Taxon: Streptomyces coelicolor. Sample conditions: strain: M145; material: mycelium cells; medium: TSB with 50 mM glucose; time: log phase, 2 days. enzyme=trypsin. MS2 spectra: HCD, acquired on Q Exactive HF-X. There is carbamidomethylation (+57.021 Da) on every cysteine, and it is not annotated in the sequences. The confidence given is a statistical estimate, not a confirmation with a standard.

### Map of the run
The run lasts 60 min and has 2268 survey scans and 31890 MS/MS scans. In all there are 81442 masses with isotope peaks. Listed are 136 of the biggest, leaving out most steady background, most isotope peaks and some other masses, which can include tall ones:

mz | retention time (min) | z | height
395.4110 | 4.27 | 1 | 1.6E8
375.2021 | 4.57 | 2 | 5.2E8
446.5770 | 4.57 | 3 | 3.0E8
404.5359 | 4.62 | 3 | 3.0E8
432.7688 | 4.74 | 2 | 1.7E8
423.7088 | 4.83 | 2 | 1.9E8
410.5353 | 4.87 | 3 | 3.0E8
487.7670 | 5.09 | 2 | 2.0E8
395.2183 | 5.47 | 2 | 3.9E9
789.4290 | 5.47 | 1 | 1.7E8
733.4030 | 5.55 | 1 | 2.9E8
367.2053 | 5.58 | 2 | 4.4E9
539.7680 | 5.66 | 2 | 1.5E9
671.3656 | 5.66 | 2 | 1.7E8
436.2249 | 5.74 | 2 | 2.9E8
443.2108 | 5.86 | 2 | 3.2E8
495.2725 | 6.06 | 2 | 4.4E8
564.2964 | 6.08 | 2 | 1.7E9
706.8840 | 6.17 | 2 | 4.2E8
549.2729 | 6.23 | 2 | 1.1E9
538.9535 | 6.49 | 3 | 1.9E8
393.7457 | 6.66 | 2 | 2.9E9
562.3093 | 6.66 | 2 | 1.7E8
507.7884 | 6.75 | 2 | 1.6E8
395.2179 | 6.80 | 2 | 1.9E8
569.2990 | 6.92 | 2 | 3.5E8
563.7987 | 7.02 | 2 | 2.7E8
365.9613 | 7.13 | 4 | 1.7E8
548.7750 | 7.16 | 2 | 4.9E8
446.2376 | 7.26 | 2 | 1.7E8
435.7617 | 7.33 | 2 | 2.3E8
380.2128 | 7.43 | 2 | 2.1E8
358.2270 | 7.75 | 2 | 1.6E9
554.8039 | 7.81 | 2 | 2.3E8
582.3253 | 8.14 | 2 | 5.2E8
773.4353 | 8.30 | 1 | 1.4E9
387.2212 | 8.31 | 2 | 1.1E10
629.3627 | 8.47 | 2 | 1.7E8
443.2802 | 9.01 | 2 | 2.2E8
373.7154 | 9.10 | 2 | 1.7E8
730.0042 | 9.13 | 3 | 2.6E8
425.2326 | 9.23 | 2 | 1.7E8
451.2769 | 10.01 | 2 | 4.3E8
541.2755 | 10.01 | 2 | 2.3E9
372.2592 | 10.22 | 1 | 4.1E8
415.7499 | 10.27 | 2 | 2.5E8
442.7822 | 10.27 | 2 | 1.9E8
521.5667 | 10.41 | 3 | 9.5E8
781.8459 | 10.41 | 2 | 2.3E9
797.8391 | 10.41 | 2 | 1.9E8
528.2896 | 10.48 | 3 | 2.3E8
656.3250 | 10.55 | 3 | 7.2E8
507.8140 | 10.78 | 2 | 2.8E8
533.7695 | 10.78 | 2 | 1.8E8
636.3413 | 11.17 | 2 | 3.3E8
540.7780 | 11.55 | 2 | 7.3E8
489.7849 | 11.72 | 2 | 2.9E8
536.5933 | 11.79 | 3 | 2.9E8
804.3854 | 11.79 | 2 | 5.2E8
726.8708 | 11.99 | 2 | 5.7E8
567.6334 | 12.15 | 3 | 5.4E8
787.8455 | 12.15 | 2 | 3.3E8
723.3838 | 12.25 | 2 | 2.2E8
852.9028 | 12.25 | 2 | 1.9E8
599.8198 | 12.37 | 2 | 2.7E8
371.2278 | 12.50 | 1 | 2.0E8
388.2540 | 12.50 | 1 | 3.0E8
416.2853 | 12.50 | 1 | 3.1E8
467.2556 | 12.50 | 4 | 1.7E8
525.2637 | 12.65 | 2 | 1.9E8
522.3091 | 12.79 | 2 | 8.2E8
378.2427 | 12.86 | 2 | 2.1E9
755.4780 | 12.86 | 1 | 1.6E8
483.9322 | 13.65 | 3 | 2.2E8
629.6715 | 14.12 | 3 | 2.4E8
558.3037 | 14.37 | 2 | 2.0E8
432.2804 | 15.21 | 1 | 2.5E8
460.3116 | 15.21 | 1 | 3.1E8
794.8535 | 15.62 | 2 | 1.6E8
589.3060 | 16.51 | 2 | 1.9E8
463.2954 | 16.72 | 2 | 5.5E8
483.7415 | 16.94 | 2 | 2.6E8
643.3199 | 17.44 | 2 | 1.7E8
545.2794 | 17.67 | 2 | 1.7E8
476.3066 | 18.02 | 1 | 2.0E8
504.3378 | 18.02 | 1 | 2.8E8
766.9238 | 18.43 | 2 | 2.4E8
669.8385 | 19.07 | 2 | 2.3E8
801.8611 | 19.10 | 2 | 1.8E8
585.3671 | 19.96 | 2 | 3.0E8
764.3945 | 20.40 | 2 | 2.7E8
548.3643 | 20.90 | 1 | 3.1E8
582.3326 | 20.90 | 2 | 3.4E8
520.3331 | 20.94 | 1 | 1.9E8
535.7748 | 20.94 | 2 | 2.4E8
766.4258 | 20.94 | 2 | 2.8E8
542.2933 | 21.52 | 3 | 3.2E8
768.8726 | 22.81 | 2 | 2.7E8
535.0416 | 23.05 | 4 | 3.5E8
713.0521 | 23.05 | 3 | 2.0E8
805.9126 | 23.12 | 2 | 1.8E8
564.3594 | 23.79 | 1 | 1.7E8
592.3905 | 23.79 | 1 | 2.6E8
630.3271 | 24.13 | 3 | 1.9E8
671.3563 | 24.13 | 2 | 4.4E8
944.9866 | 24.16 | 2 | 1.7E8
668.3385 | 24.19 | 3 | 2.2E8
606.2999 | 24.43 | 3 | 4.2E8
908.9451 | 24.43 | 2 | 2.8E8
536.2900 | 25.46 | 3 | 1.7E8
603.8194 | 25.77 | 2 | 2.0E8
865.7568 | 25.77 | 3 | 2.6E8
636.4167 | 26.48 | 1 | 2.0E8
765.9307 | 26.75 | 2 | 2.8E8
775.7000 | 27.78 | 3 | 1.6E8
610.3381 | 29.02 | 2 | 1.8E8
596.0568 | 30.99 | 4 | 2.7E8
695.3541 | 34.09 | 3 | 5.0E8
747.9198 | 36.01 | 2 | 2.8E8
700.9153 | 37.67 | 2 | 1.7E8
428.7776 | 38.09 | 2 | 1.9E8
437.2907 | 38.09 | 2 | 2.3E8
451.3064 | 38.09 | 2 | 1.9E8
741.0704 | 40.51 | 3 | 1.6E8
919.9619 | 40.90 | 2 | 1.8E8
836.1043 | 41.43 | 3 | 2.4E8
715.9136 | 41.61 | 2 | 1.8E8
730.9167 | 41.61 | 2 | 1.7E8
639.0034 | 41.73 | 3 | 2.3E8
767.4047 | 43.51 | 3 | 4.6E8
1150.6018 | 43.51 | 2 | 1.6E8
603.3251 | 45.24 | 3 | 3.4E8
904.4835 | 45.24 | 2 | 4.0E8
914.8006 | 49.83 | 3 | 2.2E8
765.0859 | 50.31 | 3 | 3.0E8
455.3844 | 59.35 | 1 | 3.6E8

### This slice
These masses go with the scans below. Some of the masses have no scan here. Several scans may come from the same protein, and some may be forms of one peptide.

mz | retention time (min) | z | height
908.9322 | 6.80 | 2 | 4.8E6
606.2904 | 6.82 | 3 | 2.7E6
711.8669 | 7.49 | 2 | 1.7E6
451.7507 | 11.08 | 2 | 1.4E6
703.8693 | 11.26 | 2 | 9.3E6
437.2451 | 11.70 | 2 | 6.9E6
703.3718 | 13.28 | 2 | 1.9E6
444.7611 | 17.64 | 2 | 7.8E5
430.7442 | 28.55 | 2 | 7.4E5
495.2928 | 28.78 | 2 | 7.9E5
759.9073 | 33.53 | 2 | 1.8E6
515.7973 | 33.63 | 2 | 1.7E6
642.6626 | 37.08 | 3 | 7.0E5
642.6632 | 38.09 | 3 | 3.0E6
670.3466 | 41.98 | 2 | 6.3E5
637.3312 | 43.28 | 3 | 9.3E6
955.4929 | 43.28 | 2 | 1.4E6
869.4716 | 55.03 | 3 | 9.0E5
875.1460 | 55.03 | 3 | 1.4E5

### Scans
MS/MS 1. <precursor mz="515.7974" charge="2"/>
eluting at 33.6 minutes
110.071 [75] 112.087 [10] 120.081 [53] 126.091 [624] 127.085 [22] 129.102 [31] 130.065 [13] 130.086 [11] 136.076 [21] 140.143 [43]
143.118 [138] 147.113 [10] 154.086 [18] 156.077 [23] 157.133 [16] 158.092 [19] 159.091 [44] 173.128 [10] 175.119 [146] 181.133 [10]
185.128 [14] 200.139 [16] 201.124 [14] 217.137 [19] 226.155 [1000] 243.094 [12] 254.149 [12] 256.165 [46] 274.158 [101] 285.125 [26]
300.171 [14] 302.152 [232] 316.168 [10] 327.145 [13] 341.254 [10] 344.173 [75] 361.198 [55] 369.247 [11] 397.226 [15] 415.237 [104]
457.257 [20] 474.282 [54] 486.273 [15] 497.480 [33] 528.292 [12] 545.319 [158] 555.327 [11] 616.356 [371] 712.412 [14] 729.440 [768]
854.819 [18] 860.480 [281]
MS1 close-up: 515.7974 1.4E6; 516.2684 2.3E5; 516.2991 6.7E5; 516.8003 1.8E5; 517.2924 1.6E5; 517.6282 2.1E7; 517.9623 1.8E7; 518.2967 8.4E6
Labelled peaks:
| m/z | ion |
|---|---|
| 112.087 | R-NH3 immonium |
| 126.091 | K(ac)-NH3 immonium |
| 143.118 | a1 |
| 157.133 | internal LA-CO |
| 158.092 | y1-NH3 |
| 159.091 | W immonium |
| 175.119 | y1 |
| 185.128 | internal LA |
| 256.165 | internal LAA |
| 274.158 | a2 |
| 285.125 | b2-NH3 |
| 300.171 | y5-NH3++ |
| 302.152 | b2 |
| 316.168 | internal MLA |
| 344.173 | y2-NH3 |
| 361.198 | y2 |
| 369.247 | internal LAAL |
| 397.226 | b3-H2O |
| 415.237 | b3 |
| 457.257 | y3-NH3 |
| 474.282 | y3 |
| 486.273 | b4 |
| 528.292 | y4-NH3 |
| 545.319 | y4 |
| 616.356 | y5 |
| 712.412 | y6-NH3 |
| 729.440 | y6 |
| 860.480 | y7 |
Proposed peptides:
- K[Acetyl]MLAALWR, probability 99%

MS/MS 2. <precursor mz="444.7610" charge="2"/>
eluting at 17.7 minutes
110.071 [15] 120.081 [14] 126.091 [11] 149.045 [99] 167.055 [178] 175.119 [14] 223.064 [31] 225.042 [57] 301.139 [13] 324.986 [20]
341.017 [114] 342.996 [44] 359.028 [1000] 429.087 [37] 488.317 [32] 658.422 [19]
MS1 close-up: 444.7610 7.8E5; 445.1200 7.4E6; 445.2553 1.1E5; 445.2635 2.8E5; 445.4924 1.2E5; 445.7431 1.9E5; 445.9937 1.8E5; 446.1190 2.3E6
Labelled peaks:
| m/z | ion |
|---|---|
| 175.119 | y1 |
| 488.317 | y4 |
| 658.422 | y6 |
Proposed peptides:
- ETGLSIIR, probability 80%
- none of these, probability 20%

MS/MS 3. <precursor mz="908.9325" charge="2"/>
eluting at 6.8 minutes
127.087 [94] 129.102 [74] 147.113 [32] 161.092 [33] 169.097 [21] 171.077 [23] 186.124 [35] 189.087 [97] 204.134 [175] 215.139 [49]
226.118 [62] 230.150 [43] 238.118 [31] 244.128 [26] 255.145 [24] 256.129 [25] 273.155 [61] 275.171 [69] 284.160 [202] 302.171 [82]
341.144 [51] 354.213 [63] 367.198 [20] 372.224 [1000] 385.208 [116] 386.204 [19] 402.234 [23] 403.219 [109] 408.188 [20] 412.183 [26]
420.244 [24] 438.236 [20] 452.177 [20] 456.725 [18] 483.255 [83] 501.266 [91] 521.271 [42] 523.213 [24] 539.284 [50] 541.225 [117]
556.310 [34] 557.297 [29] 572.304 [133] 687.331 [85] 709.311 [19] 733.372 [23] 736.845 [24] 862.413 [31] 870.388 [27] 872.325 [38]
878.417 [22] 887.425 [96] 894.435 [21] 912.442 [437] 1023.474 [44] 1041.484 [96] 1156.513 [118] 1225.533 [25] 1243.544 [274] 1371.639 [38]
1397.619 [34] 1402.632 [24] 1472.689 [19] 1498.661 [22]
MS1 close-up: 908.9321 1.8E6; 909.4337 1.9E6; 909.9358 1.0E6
Labelled peaks:
| m/z | ion |
|---|---|
| 129.102 | y1-H2O |
| 147.113 | y1 |
| 161.092 | a2 |
| 169.097 | internal PA |
| 171.077 | b2-H2O |
| 186.124 | y2-H2O |
| 189.087 | b2 |
| 204.134 | y2 |
| 215.139 | internal LT |
| 226.118 | internal PQ |
| 255.145 | internal TK[Carbamyl]-H2O |
| 273.155 | internal TK[Carbamyl] |
| 275.171 | y3 |
| 284.160 | b3-H2O |
| 302.171 | b3 |
| 341.144 | internal PQD |
| 354.213 | y4-H2O |
| 372.224 | y4 |
| 385.208 | b4-H2O |
| 403.219 | b4 |
| 412.183 | internal PQDA |
| 456.725 | y9++ |
| 483.255 | y5-H2O |
| 501.266 | y5 |
| 541.225 | internal PQDAE |
| 556.310 | b5-H2O |
| 557.297 | b5-NH3 |
| 572.304 | y6 |
| 687.331 | y7 |
| 894.435 | y9-H2O |
| 912.442 | y9 |
| 1023.474 | y10-H2O |
| 1041.484 | y10 |
| 1156.513 | y11 |
| 1225.533 | y12-H2O |
| 1243.544 | y12 |
| 1397.619 | y13-NH3 |
| 1498.661 | y14-NH3 |
Proposed peptides:
- TSLTK[Carbamyl]SDEPQDAEPAGK, probability 90%

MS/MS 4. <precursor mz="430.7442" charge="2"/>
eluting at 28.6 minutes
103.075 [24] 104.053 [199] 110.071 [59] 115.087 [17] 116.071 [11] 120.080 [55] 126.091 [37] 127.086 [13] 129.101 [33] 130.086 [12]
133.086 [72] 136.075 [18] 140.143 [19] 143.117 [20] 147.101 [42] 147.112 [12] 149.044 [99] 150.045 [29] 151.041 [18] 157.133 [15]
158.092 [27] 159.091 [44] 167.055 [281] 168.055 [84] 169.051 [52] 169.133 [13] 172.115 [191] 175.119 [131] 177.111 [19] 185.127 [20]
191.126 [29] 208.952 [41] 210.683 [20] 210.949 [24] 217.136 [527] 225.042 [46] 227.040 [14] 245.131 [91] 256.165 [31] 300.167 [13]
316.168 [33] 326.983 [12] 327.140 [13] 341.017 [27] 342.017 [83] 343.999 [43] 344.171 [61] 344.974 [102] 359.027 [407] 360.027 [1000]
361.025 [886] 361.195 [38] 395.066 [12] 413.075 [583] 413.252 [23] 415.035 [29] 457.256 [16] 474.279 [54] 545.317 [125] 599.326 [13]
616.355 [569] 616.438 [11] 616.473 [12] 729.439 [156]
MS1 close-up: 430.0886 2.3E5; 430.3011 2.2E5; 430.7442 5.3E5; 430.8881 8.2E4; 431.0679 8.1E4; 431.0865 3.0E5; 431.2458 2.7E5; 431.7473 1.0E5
Relative to scan 1, the neutral mass is about 170.11 Da lighter. Recurring here: that scan's y1, y2, y3, y4, y5 and y6. Shifted by that mass: scan 1's b3 to 245.131 (b2 here), b4 to 316.168 (b3 here).
Labelled peaks:
| m/z | ion |
|---|---|
| 104.053 | M immonium |
| 158.092 | y1-NH3 |
| 159.091 | W immonium |
| 175.119 | y1 |
| 217.136 | a2 |
| 245.131 | b2 |
| 256.165 | internal LAA |
| 300.167 | y5-NH3++ |
| 316.168 | b3 |
| 344.171 | y2-NH3 |
| 361.195 | y2 |
| 457.256 | y3-NH3 |
| 474.279 | y3 |
| 545.317 | y4 |
| 599.326 | y5-NH3 |
| 616.355 | y5 |
| 729.439 | y6 |
Proposed peptides:
- MLAALWR, probability 99%

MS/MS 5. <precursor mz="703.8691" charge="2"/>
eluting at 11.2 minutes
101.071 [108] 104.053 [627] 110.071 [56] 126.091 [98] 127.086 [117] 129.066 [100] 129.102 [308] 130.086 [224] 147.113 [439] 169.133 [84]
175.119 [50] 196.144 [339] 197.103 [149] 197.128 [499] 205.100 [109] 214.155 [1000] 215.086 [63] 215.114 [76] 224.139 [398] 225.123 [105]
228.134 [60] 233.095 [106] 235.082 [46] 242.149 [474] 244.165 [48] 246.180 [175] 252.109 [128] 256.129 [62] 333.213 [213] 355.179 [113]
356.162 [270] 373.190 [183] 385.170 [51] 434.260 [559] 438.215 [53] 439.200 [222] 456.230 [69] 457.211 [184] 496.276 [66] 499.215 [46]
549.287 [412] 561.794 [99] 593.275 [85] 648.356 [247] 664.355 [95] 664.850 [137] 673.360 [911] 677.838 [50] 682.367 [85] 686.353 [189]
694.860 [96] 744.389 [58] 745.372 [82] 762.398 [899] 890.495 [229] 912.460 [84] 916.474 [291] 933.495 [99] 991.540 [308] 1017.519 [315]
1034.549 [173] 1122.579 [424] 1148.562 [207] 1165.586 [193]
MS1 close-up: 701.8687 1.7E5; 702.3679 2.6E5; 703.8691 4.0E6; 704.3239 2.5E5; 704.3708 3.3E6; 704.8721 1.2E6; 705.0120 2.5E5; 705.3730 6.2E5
Labelled peaks:
| m/z | ion |
|---|---|
| 101.071 | a1 |
| 104.053 | M immonium |
| 129.102 | y1-H2O |
| 130.086 | y1-NH3 |
| 147.113 | y1 |
| 205.100 | internal MT-CO |
| 214.155 | a2 |
| 215.086 | internal MT-H2O |
| 224.139 | b2-H2O |
| 225.123 | b2-NH3 |
| 233.095 | internal MT |
| 242.149 | b2 |
| 246.180 | y2 |
| 333.213 | y3 |
| 355.179 | b3-H2O |
| 356.162 | b3-NH3 |
| 373.190 | b3 |
| 434.260 | y4 |
| 456.230 | b4-H2O |
| 457.211 | b4-NH3 |
| 549.287 | y5 |
| 648.356 | y6 |
| 694.860 | parent-H2O++ |
| 744.389 | y7-H2O |
| 745.372 | y7-NH3 |
| 762.398 | y7 |
| 916.474 | y8-NH3 |
| 933.495 | y8 |
| 1017.519 | y9-NH3 |
| 1034.549 | y9 |
| 1148.562 | y10-NH3 |
| 1165.586 | y10 |
Proposed peptides:
- QLMTK[Carbamyl]NVDTSVK, probability 90%

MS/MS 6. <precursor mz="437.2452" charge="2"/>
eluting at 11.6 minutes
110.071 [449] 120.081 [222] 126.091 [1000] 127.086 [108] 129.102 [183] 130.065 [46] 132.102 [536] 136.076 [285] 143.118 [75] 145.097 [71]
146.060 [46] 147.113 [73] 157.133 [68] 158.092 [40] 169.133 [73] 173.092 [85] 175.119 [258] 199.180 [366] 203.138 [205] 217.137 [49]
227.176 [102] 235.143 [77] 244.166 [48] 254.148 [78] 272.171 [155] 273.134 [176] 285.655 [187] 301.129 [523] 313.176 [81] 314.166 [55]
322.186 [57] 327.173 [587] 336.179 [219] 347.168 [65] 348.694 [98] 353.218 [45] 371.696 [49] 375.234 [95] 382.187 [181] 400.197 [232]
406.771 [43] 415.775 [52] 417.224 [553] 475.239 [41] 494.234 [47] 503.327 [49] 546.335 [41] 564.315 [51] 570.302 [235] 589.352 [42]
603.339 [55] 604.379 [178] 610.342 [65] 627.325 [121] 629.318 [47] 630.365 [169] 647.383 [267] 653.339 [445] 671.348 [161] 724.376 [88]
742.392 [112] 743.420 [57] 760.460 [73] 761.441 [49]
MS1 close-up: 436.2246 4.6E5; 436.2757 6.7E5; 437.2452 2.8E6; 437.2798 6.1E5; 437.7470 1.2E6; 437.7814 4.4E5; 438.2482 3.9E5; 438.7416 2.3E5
Labelled peaks:
| m/z | ion |
|---|---|
| 110.071 | H immonium |
| 126.091 | K(ac)-NH3 immonium |
| 132.102 | y1 |
| 136.076 | Y immonium |
| 143.118 | K(ac) immonium |
| 145.097 | internal TA-CO |
| 173.092 | internal TA |
| 203.138 | y2 |
| 273.134 | a2 |
| 285.655 | b4++ |
| 301.129 | b2 |
| 327.173 | b5-H2O++ |
| 336.179 | b5++ |
| 371.696 | b6++ |
| 382.187 | b3-H2O |
| 400.197 | b3 |
| 570.302 | b4 |
| 653.339 | b5-H2O |
| 671.348 | b5 |
| 724.376 | b6-H2O |
| 742.392 | b6 |
Proposed peptides:
- HYVK[Acetyl]TAL, probability 95%

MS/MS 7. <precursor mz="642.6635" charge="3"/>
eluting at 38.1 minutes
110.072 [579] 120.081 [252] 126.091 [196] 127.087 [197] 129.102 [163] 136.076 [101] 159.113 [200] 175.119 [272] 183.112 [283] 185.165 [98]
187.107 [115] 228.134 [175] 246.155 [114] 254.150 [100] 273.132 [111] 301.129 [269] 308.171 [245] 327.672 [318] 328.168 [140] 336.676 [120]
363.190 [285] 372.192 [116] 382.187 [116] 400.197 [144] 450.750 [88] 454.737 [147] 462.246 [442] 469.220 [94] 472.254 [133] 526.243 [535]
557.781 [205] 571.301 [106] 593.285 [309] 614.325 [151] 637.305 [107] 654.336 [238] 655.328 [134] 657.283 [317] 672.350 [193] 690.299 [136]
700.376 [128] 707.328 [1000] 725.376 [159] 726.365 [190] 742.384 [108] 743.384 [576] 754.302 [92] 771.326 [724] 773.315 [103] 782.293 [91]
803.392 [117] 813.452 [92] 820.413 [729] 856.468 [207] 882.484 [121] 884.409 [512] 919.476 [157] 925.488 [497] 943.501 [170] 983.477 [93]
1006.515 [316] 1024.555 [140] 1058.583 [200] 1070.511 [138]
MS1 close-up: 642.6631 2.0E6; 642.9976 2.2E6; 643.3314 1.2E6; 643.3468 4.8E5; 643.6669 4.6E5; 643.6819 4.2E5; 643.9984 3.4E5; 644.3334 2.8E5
Labelled peaks:
| m/z | ion |
|---|---|
| 110.072 | H immonium |
| 120.081 | F immonium |
| 136.076 | Y immonium |
| 159.113 | internal SV-CO |
| 175.119 | y1 |
| 187.107 | internal SV |
| 228.134 | internal LN |
| 273.132 | a2 |
| 301.129 | b2 |
| 327.672 | b5-H2O++ |
| 336.676 | b5++ |
| 363.190 | b6-H2O++ |
| 372.192 | b6++ |
| 382.187 | b3-H2O |
| 400.197 | b3 |
| 462.246 | y4-CH4SO |
| 469.220 | y3 |
| 472.254 | b8++ |
| 526.243 | y4 |
| 571.301 | b4 |
| 593.285 | y5-CH4SO |
| 654.336 | b5-H2O |
| 657.283 | y5 |
| 672.350 | b5 |
| 707.328 | y6-CH4SO |
| 725.376 | b6-H2O |
| 743.384 | b6 |
| 754.302 | y6-NH3 |
| 771.326 | y6 |
| 820.413 | y7-CH4SO |
| 856.468 | b7 |
| 884.409 | y7 |
| 919.476 | y8-CH4SO |
| 925.488 | b8-H2O |
| 943.501 | b8 |
| 983.477 | y8 |
| 1006.515 | y9-CH4SO |
| 1024.555 | b9-H2O |
| 1070.511 | y9 |
Proposed peptides:
- HYVK[Carbamyl]TALSVLNMGFM[Oxidation]R, probability 90%

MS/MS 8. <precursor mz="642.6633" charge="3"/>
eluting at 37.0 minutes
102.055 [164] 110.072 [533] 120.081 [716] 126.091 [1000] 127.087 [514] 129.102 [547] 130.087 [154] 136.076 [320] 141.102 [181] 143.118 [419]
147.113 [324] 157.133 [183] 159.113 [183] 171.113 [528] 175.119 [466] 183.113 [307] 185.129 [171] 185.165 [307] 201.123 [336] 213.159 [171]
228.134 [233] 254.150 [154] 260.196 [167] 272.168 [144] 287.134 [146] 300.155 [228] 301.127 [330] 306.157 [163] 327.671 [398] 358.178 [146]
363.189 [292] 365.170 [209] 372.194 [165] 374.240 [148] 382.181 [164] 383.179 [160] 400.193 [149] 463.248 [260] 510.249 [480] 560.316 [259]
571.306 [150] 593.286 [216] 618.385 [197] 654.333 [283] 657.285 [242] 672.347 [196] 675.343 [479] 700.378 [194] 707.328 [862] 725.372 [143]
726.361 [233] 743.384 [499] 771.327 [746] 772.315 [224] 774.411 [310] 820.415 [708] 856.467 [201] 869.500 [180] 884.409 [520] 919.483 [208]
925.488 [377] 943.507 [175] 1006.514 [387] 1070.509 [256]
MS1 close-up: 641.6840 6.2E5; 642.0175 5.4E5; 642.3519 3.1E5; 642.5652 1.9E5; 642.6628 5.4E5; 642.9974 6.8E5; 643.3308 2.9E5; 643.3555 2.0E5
The same precursor as scan 7. A modification may sit on another residue here, which would move the fragments between the two sites. The peaks in common include that scan's b6++, b7, b8, y1, y5, y6, y7 and y9.
Labelled peaks:
| m/z | ion |
|---|---|
| 110.072 | H immonium |
| 120.081 | F immonium |
| 136.076 | Y immonium |
| 157.133 | internal AL-CO |
| 175.119 | y1 |
| 183.113 | internal LS-H2O |
| 185.129 | internal AL |
| 185.165 | internal VL-CO |
| 201.123 | internal LS |
| 213.159 | internal VL |
| 228.134 | internal LN |
| 301.127 | b2 |
| 306.157 | y2 |
| 327.671 | b5-H2O++ |
| 363.189 | b6-H2O++ |
| 372.194 | b6++ |
| 400.193 | b3 |
| 463.248 | b8-H2O++ |
| 510.249 | y4 |
| 571.306 | b4 |
| 593.286 | y5-CH4SO |
| 654.333 | b5-H2O |
| 657.285 | y5 |
| 672.347 | b5 |
| 707.328 | y6-CH4SO |
| 725.372 | b6-H2O |
| 726.361 | b6-NH3 |
| 743.384 | b6 |
| 771.327 | y6 |
| 820.415 | y7-CH4SO |
| 856.467 | b7 |
| 884.409 | y7 |
| 919.483 | y8-CH4SO |
| 925.488 | b8-H2O |
| 943.507 | b8 |
| 1006.514 | y9-CH4SO |
| 1070.509 | y9 |
Proposed peptides:
- HYVK[Carbamyl]TALSVLNM[Oxidation]GFMR, probability 90%

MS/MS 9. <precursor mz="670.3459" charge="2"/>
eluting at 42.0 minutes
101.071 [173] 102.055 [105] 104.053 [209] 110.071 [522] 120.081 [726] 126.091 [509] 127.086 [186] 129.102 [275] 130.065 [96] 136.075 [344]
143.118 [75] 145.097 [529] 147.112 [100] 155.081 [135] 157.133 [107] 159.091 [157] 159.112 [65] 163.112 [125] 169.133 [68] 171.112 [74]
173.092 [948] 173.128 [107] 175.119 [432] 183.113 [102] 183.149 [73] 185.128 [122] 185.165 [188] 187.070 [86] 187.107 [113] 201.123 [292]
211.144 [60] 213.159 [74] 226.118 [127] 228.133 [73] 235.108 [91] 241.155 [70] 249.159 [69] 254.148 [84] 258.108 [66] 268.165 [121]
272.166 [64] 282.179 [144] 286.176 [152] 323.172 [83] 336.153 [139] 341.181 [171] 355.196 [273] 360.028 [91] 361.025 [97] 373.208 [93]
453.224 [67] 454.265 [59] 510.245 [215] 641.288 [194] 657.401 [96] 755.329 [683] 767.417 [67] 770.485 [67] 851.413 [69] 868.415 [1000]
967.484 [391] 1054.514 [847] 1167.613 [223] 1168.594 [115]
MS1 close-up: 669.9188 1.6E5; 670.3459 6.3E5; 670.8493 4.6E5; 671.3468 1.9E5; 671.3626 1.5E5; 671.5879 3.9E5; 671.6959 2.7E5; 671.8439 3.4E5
Labelled peaks:
| m/z | ion |
|---|---|
| 104.053 | M immonium |
| 120.081 | F immonium |
| 145.097 | a2 |
| 155.081 | b2-H2O |
| 157.133 | internal AL-CO |
| 159.112 | internal SV-CO |
| 173.092 | b2 |
| 173.128 | internal LS-CO |
| 175.119 | y1 |
| 183.113 | internal LS-H2O |
| 185.128 | internal AL |
| 185.165 | internal VL-CO |
| 187.107 | internal SV |
| 201.123 | internal LS |
| 213.159 | internal VL |
| 228.133 | internal LN |
| 268.165 | b3-H2O |
| 286.176 | b3 |
| 355.196 | b4-H2O |
| 373.208 | b4 |
| 453.224 | y3 |
| 454.265 | b5-H2O |
| 510.245 | y4 |
| 641.288 | y5 |
| 755.329 | y6 |
| 868.415 | y7 |
| 967.484 | y8 |
| 1054.514 | y9 |
Proposed peptides:
- TALSVLNMGFMR, probability 99%

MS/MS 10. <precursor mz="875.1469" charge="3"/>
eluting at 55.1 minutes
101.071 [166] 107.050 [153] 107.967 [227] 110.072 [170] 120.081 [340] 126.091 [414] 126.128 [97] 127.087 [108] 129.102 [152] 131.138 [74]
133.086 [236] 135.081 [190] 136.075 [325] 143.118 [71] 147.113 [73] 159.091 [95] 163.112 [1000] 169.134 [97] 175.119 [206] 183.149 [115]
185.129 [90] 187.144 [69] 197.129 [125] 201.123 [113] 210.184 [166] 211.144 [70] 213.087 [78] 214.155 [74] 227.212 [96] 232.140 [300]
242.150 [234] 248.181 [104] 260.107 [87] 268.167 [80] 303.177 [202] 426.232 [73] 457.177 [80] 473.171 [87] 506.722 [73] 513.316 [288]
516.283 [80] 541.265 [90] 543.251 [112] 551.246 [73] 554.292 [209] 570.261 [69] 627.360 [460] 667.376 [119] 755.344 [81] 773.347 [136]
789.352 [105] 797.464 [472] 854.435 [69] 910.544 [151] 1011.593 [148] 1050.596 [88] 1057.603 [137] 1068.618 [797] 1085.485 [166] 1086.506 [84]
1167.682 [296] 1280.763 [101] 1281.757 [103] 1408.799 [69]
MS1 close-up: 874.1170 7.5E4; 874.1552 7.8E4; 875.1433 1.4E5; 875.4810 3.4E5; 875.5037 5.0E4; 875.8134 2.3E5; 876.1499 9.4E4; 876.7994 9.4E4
Labelled peaks:
| m/z | ion |
|---|---|
| 101.071 | a1 |
| 126.091 | K(ac)-NH3 immonium |
| 143.118 | K(ac) immonium |
| 175.119 | y1 |
| 232.140 | y2 |
| 242.150 | internal GAL |
| 260.107 | b2 |
| 303.177 | y3 |
| 457.177 | b4-NH3 |
| 513.316 | y5 |
| 570.261 | b5-NH3 |
| 627.360 | y6 |
| 755.344 | b7-H2O |
| 773.347 | b7 |
| 797.464 | y7 |
| 910.544 | y8 |
| 1011.593 | y9 |
| 1050.596 | y10-H2O |
| 1068.618 | y10 |
| 1167.682 | y11 |
| 1280.763 | y12 |
| 1281.757 | y12 M+1 |
Proposed peptides:
- QMVDLADP[Oxidation]SGALQLVGTLK[Acetyl]NPLAGR picked at isotope +1, probability 75%
- QM[Oxidation]VDLADPSGALQLVGTLK[Acetyl]NPLAGR picked at isotope +1, probability 10%
Too few site-determining ions to place the modification firmly.

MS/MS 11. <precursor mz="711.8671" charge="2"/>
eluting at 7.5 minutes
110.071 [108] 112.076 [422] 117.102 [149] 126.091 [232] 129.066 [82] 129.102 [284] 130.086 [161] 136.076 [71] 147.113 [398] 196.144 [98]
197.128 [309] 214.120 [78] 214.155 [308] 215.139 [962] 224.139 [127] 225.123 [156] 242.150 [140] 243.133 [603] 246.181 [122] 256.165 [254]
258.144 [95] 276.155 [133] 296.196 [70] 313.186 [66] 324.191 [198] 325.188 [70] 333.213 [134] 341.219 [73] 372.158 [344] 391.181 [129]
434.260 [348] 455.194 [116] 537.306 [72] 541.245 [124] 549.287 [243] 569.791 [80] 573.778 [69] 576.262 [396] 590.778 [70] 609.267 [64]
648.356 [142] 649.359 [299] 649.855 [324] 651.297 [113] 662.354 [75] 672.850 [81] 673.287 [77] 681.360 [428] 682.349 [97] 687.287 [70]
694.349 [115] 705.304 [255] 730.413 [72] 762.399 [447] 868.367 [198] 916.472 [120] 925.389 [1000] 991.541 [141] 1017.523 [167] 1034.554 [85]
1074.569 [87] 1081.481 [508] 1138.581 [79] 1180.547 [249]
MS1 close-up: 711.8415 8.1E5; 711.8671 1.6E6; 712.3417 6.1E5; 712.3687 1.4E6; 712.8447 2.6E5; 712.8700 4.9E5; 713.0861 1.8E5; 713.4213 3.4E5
Labelled peaks:
| m/z | ion |
|---|---|
| 126.091 | K(ac)-NH3 immonium |
| 129.102 | y1-H2O |
| 130.086 | y1-NH3 |
| 147.113 | y1 |
| 214.155 | a2 |
| 224.139 | b2-H2O |
| 225.123 | b2-NH3 |
| 242.150 | b2 |
| 246.181 | y2 |
| 325.188 | b3-CH4SO |
| 333.213 | y3 |
| 372.158 | b3-NH3 |
| 434.260 | y4 |
| 549.287 | y5 |
| 648.356 | y6 |
| 649.359 | y6 M+1 |
| 762.399 | y7 |
Proposed peptides:
- QLM[Oxidation]TK[Acetyl]NVDTSVK picked at isotope +1, probability 90%

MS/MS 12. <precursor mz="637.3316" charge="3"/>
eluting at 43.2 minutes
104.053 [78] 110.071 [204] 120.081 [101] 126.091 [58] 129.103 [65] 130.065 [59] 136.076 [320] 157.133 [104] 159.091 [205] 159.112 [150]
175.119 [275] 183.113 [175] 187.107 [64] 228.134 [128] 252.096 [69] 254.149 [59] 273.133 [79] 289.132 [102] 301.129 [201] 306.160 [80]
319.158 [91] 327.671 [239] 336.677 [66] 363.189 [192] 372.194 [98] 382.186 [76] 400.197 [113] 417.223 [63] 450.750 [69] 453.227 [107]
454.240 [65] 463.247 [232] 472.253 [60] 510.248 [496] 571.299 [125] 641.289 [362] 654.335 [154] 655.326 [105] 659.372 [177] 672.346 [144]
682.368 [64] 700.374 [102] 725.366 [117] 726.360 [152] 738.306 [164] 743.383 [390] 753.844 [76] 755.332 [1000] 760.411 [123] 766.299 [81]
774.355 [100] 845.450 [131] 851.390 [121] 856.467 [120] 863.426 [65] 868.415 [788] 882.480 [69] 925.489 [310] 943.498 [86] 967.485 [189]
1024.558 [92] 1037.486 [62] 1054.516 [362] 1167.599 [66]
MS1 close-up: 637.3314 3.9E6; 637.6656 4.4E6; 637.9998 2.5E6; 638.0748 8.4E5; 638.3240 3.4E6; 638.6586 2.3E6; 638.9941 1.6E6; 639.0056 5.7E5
Against scan 8, the neutral mass is about 16.00 Da lighter. The peaks in common include scan 8's b5, b6, b6++, b7, b8, y1, y2 and y4. Moved by the same mass: that scan's y5 to 641.289, y6 to 755.332, y7 to 868.415, y9 to 1054.516.
Labelled peaks:
| m/z | ion |
|---|---|
| 104.053 | M immonium |
| 110.071 | H immonium |
| 120.081 | F immonium |
| 136.076 | Y immonium |
| 159.112 | internal SV-CO |
| 175.119 | y1 |
| 187.107 | internal SV |
| 228.134 | internal LN |
| 273.133 | a2 |
| 289.132 | y2-NH3 |
| 301.129 | b2 |
| 306.160 | y2 |
| 327.671 | b5-H2O++ |
| 336.677 | b5++ |
| 363.189 | b6-H2O++ |
| 372.194 | b6++ |
| 382.186 | b3-H2O |
| 400.197 | b3 |
| 453.227 | y3 |
| 463.247 | b8-H2O++ |
| 472.253 | b8++ |
| 510.248 | y4 |
| 571.299 | b4 |
| 641.289 | y5 |
| 654.335 | b5-H2O |
| 672.346 | b5 |
| 725.366 | b6-H2O |
| 726.360 | b6-NH3 |
| 738.306 | y6-NH3 |
| 743.383 | b6 |
| 755.332 | y6 |
| 851.390 | y7-NH3 |
| 856.467 | b7 |
| 868.415 | y7 |
| 925.489 | b8-H2O |
| 943.498 | b8 |
| 967.485 | y8 |
| 1024.558 | b9-H2O |
| 1037.486 | y9-NH3 |
| 1054.516 | y9 |
| 1167.599 | y10 |
Proposed peptides:
- HYVK[Carbamyl]TALSVLNMGFMR, probability 90%

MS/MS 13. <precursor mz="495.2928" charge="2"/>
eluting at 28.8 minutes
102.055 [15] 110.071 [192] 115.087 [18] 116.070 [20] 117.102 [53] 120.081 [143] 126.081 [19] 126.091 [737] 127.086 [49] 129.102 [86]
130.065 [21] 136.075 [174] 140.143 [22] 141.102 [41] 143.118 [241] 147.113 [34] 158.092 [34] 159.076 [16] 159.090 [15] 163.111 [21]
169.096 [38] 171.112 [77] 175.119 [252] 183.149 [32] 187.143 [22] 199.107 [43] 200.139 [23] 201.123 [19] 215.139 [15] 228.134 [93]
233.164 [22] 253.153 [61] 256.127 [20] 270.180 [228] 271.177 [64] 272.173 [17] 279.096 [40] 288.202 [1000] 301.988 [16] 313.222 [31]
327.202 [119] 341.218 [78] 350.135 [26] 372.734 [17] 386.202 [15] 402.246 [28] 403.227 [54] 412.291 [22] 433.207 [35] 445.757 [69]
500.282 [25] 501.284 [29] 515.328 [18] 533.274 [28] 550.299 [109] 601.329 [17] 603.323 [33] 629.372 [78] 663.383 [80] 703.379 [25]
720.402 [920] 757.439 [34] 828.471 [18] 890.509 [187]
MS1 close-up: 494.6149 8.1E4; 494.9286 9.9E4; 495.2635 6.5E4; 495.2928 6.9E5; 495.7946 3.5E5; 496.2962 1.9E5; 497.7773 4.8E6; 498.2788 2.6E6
Labelled peaks:
| m/z | ion |
|---|---|
| 120.081 | F immonium |
| 126.091 | K(ac)-NH3 immonium |
| 143.118 | K(ac) immonium |
| 158.092 | y1-NH3 |
| 171.112 | internal GI |
| 175.119 | y1 |
| 200.139 | internal K[Acetyl]G-CO |
| 228.134 | internal K[Acetyl]G |
| 253.153 | b2-NH3 |
| 270.180 | b2 |
| 271.177 | y2-NH3 |
| 288.202 | y2 |
| 327.202 | b3 |
| 341.218 | internal K[Acetyl]GI |
| 386.202 | y3-NH3 |
| 403.227 | y3 |
| 433.207 | internal GIFD |
| 445.757 | y7++ |
| 533.274 | y4-NH3 |
| 550.299 | y4 |
| 663.383 | y5 |
| 703.379 | y6-NH3 |
| 720.402 | y6 |
| 890.509 | y7 |
Proposed peptides:
- VK[Acetyl]GIFDIR, probability 99%

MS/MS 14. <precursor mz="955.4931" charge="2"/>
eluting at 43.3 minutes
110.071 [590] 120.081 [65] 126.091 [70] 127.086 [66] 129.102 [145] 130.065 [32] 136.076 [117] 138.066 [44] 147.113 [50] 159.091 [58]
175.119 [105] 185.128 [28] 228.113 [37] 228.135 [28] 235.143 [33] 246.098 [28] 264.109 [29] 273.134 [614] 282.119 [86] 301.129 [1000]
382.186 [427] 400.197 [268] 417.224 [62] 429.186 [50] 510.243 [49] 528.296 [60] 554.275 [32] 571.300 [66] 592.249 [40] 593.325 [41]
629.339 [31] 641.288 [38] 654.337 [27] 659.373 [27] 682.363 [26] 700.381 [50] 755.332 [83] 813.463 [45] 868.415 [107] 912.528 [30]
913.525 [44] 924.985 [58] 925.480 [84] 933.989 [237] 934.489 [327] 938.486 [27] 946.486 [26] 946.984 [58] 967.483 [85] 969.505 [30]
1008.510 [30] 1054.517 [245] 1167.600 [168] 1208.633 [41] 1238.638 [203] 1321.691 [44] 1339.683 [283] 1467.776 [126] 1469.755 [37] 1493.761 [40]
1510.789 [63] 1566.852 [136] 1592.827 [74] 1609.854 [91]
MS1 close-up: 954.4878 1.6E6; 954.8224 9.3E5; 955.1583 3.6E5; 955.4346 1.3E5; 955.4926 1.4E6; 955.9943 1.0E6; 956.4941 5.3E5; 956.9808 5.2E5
The same neutral mass as scan 12, at another charge and at about the same time. The peaks in common include that scan's y1, y4, y5, y6, y7, y8, y9 and y10.
Labelled peaks:
| m/z | ion |
|---|---|
| 110.071 | H immonium |
| 120.081 | F immonium |
| 136.076 | Y immonium |
| 175.119 | y1 |
| 185.128 | internal AL |
| 228.135 | internal LN |
| 273.134 | a2 |
| 301.129 | b2 |
| 382.186 | b3-H2O |
| 400.197 | b3 |
| 510.243 | y4 |
| 554.275 | b4-NH3 |
| 571.300 | b4 |
| 641.288 | y5 |
| 654.337 | b5-H2O |
| 755.332 | y6 |
| 868.415 | y7 |
| 925.480 | b8-H2O |
| 946.486 | parent-H2O++ |
| 946.984 | parent-NH3++ |
| 967.483 | y8 |
| 1054.517 | y9 |
| 1167.600 | y10 |
| 1238.638 | y11 |
| 1339.683 | y12 |
| 1493.761 | y13-NH3 |
| 1510.789 | y13 |
| 1592.827 | y14-NH3 |
| 1609.854 | y14 |
Proposed peptides:
- HYVK[Carbamyl]TALSVLNMGFMR, probability 90%

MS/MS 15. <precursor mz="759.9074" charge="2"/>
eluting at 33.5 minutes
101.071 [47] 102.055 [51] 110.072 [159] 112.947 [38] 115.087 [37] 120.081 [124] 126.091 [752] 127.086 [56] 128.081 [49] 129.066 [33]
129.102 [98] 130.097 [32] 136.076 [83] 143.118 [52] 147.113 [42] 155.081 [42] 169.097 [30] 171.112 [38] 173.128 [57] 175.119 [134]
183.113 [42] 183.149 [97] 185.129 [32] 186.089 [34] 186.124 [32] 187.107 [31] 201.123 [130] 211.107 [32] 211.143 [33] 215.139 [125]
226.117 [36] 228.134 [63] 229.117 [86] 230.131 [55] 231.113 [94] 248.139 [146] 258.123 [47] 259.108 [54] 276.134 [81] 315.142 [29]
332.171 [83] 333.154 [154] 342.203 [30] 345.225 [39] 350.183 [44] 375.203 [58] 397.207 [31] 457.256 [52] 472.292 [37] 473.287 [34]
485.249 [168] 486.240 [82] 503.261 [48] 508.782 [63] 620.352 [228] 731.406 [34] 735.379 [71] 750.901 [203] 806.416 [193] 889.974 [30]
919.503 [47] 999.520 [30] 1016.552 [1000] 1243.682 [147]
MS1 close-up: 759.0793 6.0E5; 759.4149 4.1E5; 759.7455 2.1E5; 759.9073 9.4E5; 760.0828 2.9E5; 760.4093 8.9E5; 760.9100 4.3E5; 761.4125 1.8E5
Labelled peaks:
| m/z | ion |
|---|---|
| 101.071 | a1 |
| 120.081 | F immonium |
| 126.091 | K(ac)-NH3 immonium |
| 143.118 | K(ac) immonium |
| 171.112 | internal GL |
| 175.119 | y1 |
| 183.149 | internal PI-CO |
| 185.129 | internal IA |
| 186.089 | internal QG |
| 211.143 | internal PI |
| 228.134 | internal GK[Acetyl] |
| 248.139 | a2 |
| 258.123 | b2-H2O |
| 259.108 | b2-NH3 |
| 276.134 | b2 |
| 315.142 | b3-H2O |
| 333.154 | b3 |
| 345.225 | y3 |
| 375.203 | internal FGK[Acetyl] |
| 397.207 | internal PIAD |
| 473.287 | y4 |
| 485.249 | b4-H2O |
| 486.240 | b4-NH3 |
| 503.261 | b4 |
| 508.782 | y9++ |
| 620.352 | y5 |
| 735.379 | y6 |
| 750.901 | parent-H2O++ |
| 806.416 | y7 |
| 919.503 | y8 |
| 999.520 | y9-NH3 |
| 1016.552 | y9 |
| 1243.682 | y11 |
Proposed peptides:
- QFGK[Acetyl]PIADFQGLR, probability 99%

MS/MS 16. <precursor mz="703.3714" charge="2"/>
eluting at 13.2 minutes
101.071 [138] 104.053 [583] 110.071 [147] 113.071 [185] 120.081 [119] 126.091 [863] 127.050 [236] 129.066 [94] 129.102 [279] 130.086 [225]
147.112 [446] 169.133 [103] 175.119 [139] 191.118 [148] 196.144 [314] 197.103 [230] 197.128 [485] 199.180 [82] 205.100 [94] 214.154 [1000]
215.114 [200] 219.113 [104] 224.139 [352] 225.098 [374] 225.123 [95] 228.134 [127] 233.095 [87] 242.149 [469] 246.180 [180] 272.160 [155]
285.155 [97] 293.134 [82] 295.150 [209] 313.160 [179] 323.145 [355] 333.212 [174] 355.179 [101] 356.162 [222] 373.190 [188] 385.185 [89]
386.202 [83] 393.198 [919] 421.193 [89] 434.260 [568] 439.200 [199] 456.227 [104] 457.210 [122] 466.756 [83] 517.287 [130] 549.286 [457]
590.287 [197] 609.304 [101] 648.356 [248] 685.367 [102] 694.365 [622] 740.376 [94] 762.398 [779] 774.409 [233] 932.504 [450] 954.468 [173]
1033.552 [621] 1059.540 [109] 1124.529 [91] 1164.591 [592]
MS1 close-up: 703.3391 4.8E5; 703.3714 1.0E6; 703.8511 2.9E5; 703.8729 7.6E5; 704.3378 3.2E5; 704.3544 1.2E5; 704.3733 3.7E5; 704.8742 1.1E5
Against scan 5, the neutral mass is about 1.00 Da lighter. Recurring here: scan 5's b3, y1, y2, y3, y4, y5, y6 and y7. Shifted by that mass: scan 5's y8 to 932.504, y9 to 1033.552, y10 to 1164.591.
Labelled peaks:
| m/z | ion |
|---|---|
| 101.071 | a1 |
| 104.053 | M immonium |
| 126.091 | K(ac)-NH3 immonium |
| 129.102 | y1-H2O |
| 130.086 | y1-NH3 |
| 147.112 | y1 |
| 205.100 | internal MT-CO |
| 214.154 | a2 |
| 224.139 | b2-H2O |
| 225.123 | b2-NH3 |
| 233.095 | internal MT |
| 242.149 | b2 |
| 246.180 | y2 |
| 272.160 | internal TK[Acetyl] |
| 285.155 | internal K[Acetyl]N |
| 333.212 | y3 |
| 355.179 | b3-H2O |
| 356.162 | b3-NH3 |
| 373.190 | b3 |
| 386.202 | internal TK[Acetyl]N |
| 434.260 | y4 |
| 456.227 | b4-H2O |
| 457.210 | b4-NH3 |
| 466.756 | y8++ |
| 549.286 | y5 |
| 648.356 | y6 |
| 694.365 | parent-H2O++ |
| 740.376 | b6-H2O |
| 762.398 | y7 |
| 932.504 | y8 |
| 954.468 | b8-H2O |
| 1033.552 | y9 |
| 1164.591 | y10 |
Proposed peptides:
- QLMTK[Acetyl]NVDTSVK, probability 99%

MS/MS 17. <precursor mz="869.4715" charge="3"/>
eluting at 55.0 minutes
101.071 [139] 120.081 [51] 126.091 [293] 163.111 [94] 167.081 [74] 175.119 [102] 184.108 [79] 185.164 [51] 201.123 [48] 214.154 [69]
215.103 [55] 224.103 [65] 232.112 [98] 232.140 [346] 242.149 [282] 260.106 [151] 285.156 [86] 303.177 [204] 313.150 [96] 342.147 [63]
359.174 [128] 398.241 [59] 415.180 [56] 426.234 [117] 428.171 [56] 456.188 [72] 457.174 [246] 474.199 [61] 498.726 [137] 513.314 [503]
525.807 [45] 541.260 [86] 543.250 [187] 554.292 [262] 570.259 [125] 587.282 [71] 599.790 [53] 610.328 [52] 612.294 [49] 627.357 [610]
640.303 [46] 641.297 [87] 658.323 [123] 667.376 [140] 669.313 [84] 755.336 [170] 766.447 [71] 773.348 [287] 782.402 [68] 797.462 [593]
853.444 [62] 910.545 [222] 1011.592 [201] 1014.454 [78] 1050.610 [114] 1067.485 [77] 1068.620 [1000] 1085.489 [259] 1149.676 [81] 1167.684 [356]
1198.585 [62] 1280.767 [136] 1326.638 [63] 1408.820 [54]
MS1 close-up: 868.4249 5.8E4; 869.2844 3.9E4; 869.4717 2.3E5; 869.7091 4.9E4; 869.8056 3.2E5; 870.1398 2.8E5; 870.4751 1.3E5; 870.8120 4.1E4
Labelled peaks:
| m/z | ion |
|---|---|
| 101.071 | a1 |
| 126.091 | K(ac)-NH3 immonium |
| 175.119 | y1 |
| 214.154 | internal LQ-CO |
| 215.103 | internal VD |
| 232.112 | a2 |
| 232.140 | y2 |
| 242.149 | internal LQ |
| 260.106 | b2 |
| 285.156 | internal K[Acetyl]N |
| 303.177 | y3 |
| 313.150 | internal PSGA |
| 342.147 | b3-NH3 |
| 359.174 | b3 |
| 398.241 | internal LK[Acetyl]N |
| 415.180 | internal DLAD |
| 426.234 | internal PSGAL |
| 456.188 | b4-H2O |
| 457.174 | b4-NH3 |
| 474.199 | b4 |
| 513.314 | y5 |
| 525.807 | y10-H2O++ |
| 554.292 | internal PSGALQ |
| 570.259 | b5-NH3 |
| 587.282 | b5 |
| 610.328 | y6-NH3 |
| 627.357 | y6 |
| 641.297 | b6-NH3 |
| 658.323 | b6 |
| 755.336 | b7-H2O |
| 773.348 | b7 |
| 797.462 | y7 |
| 910.545 | y8 |
| 1011.592 | y9 |
| 1014.454 | b10 |
| 1050.610 | y10-H2O |
| 1067.485 | b11-H2O |
| 1068.620 | y10 |
| 1085.489 | b11 |
| 1149.676 | y11-H2O |
| 1167.684 | y11 |
| 1198.585 | b12 |
| 1280.767 | y12 |
| 1326.638 | b13 |
| 1408.820 | y13 |
Proposed peptides:
- QMVDLADPSGALQLVGTLK[Acetyl]NPLAGR, probability 99%

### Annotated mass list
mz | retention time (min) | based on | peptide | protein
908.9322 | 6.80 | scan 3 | TSLTK[Carbamyl]SDEPQDAEPAGK | yidC
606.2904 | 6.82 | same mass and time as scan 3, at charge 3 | TSLTK[Carbamyl]SDEPQDAEPAGK | yidC
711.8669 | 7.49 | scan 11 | QLM[Oxidation]TK[Acetyl]NVDTSVK picked at isotope +1 | yidC
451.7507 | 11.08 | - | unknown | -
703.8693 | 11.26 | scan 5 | QLMTK[Carbamyl]NVDTSVK | yidC
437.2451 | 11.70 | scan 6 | HYVK[Acetyl]TAL | desD
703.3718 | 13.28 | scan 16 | QLMTK[Acetyl]NVDTSVK | yidC
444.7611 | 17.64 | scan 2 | ETGLSIIR (uncertain) | desD, if the peptide is right
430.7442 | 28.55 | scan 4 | MLAALWR | desD
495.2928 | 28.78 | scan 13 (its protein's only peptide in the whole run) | VK[Acetyl]GIFDIR | UspA domain-containing protein (Q9RCX3) (rests on one peptide)
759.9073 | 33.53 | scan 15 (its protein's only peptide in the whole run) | QFGK[Acetyl]PIADFQGLR | acd (rests on one peptide)
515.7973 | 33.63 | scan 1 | K[Acetyl]MLAALWR | desD
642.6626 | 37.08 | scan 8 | HYVK[Carbamyl]TALSVLNM[Oxidation]GFMR | desD
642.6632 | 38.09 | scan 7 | HYVK[Carbamyl]TALSVLNMGFM[Oxidation]R | desD
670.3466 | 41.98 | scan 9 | TALSVLNMGFMR | desD
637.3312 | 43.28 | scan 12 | HYVK[Carbamyl]TALSVLNMGFMR | desD
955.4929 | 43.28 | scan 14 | HYVK[Carbamyl]TALSVLNMGFMR | desD
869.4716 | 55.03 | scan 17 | QMVDLADPSGALQLVGTLK[Acetyl]NPLAGR | desD
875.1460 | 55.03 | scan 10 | QMVDLADP[Oxidation]SGALQLVGTLK[Acetyl]NPLAGR picked at isotope +1 (site uncertain) | desD

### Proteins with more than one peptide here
- Scans 1, 4, 6, 7, 8, 9, 10, 12, 14 and 17: 6 peptides of Uncharacterized protein (desD, Q9L069). These scans cover residues 291-306, 366-373 and 571-595 of its 595 residues. Scan 2 may belong here too.
- Scans 3, 5, 11 and 16: 2 peptides of Membrane protein insertase YidC (yidC, O54569). These scans cover residues 196-207 and 374-390 of its 431 residues.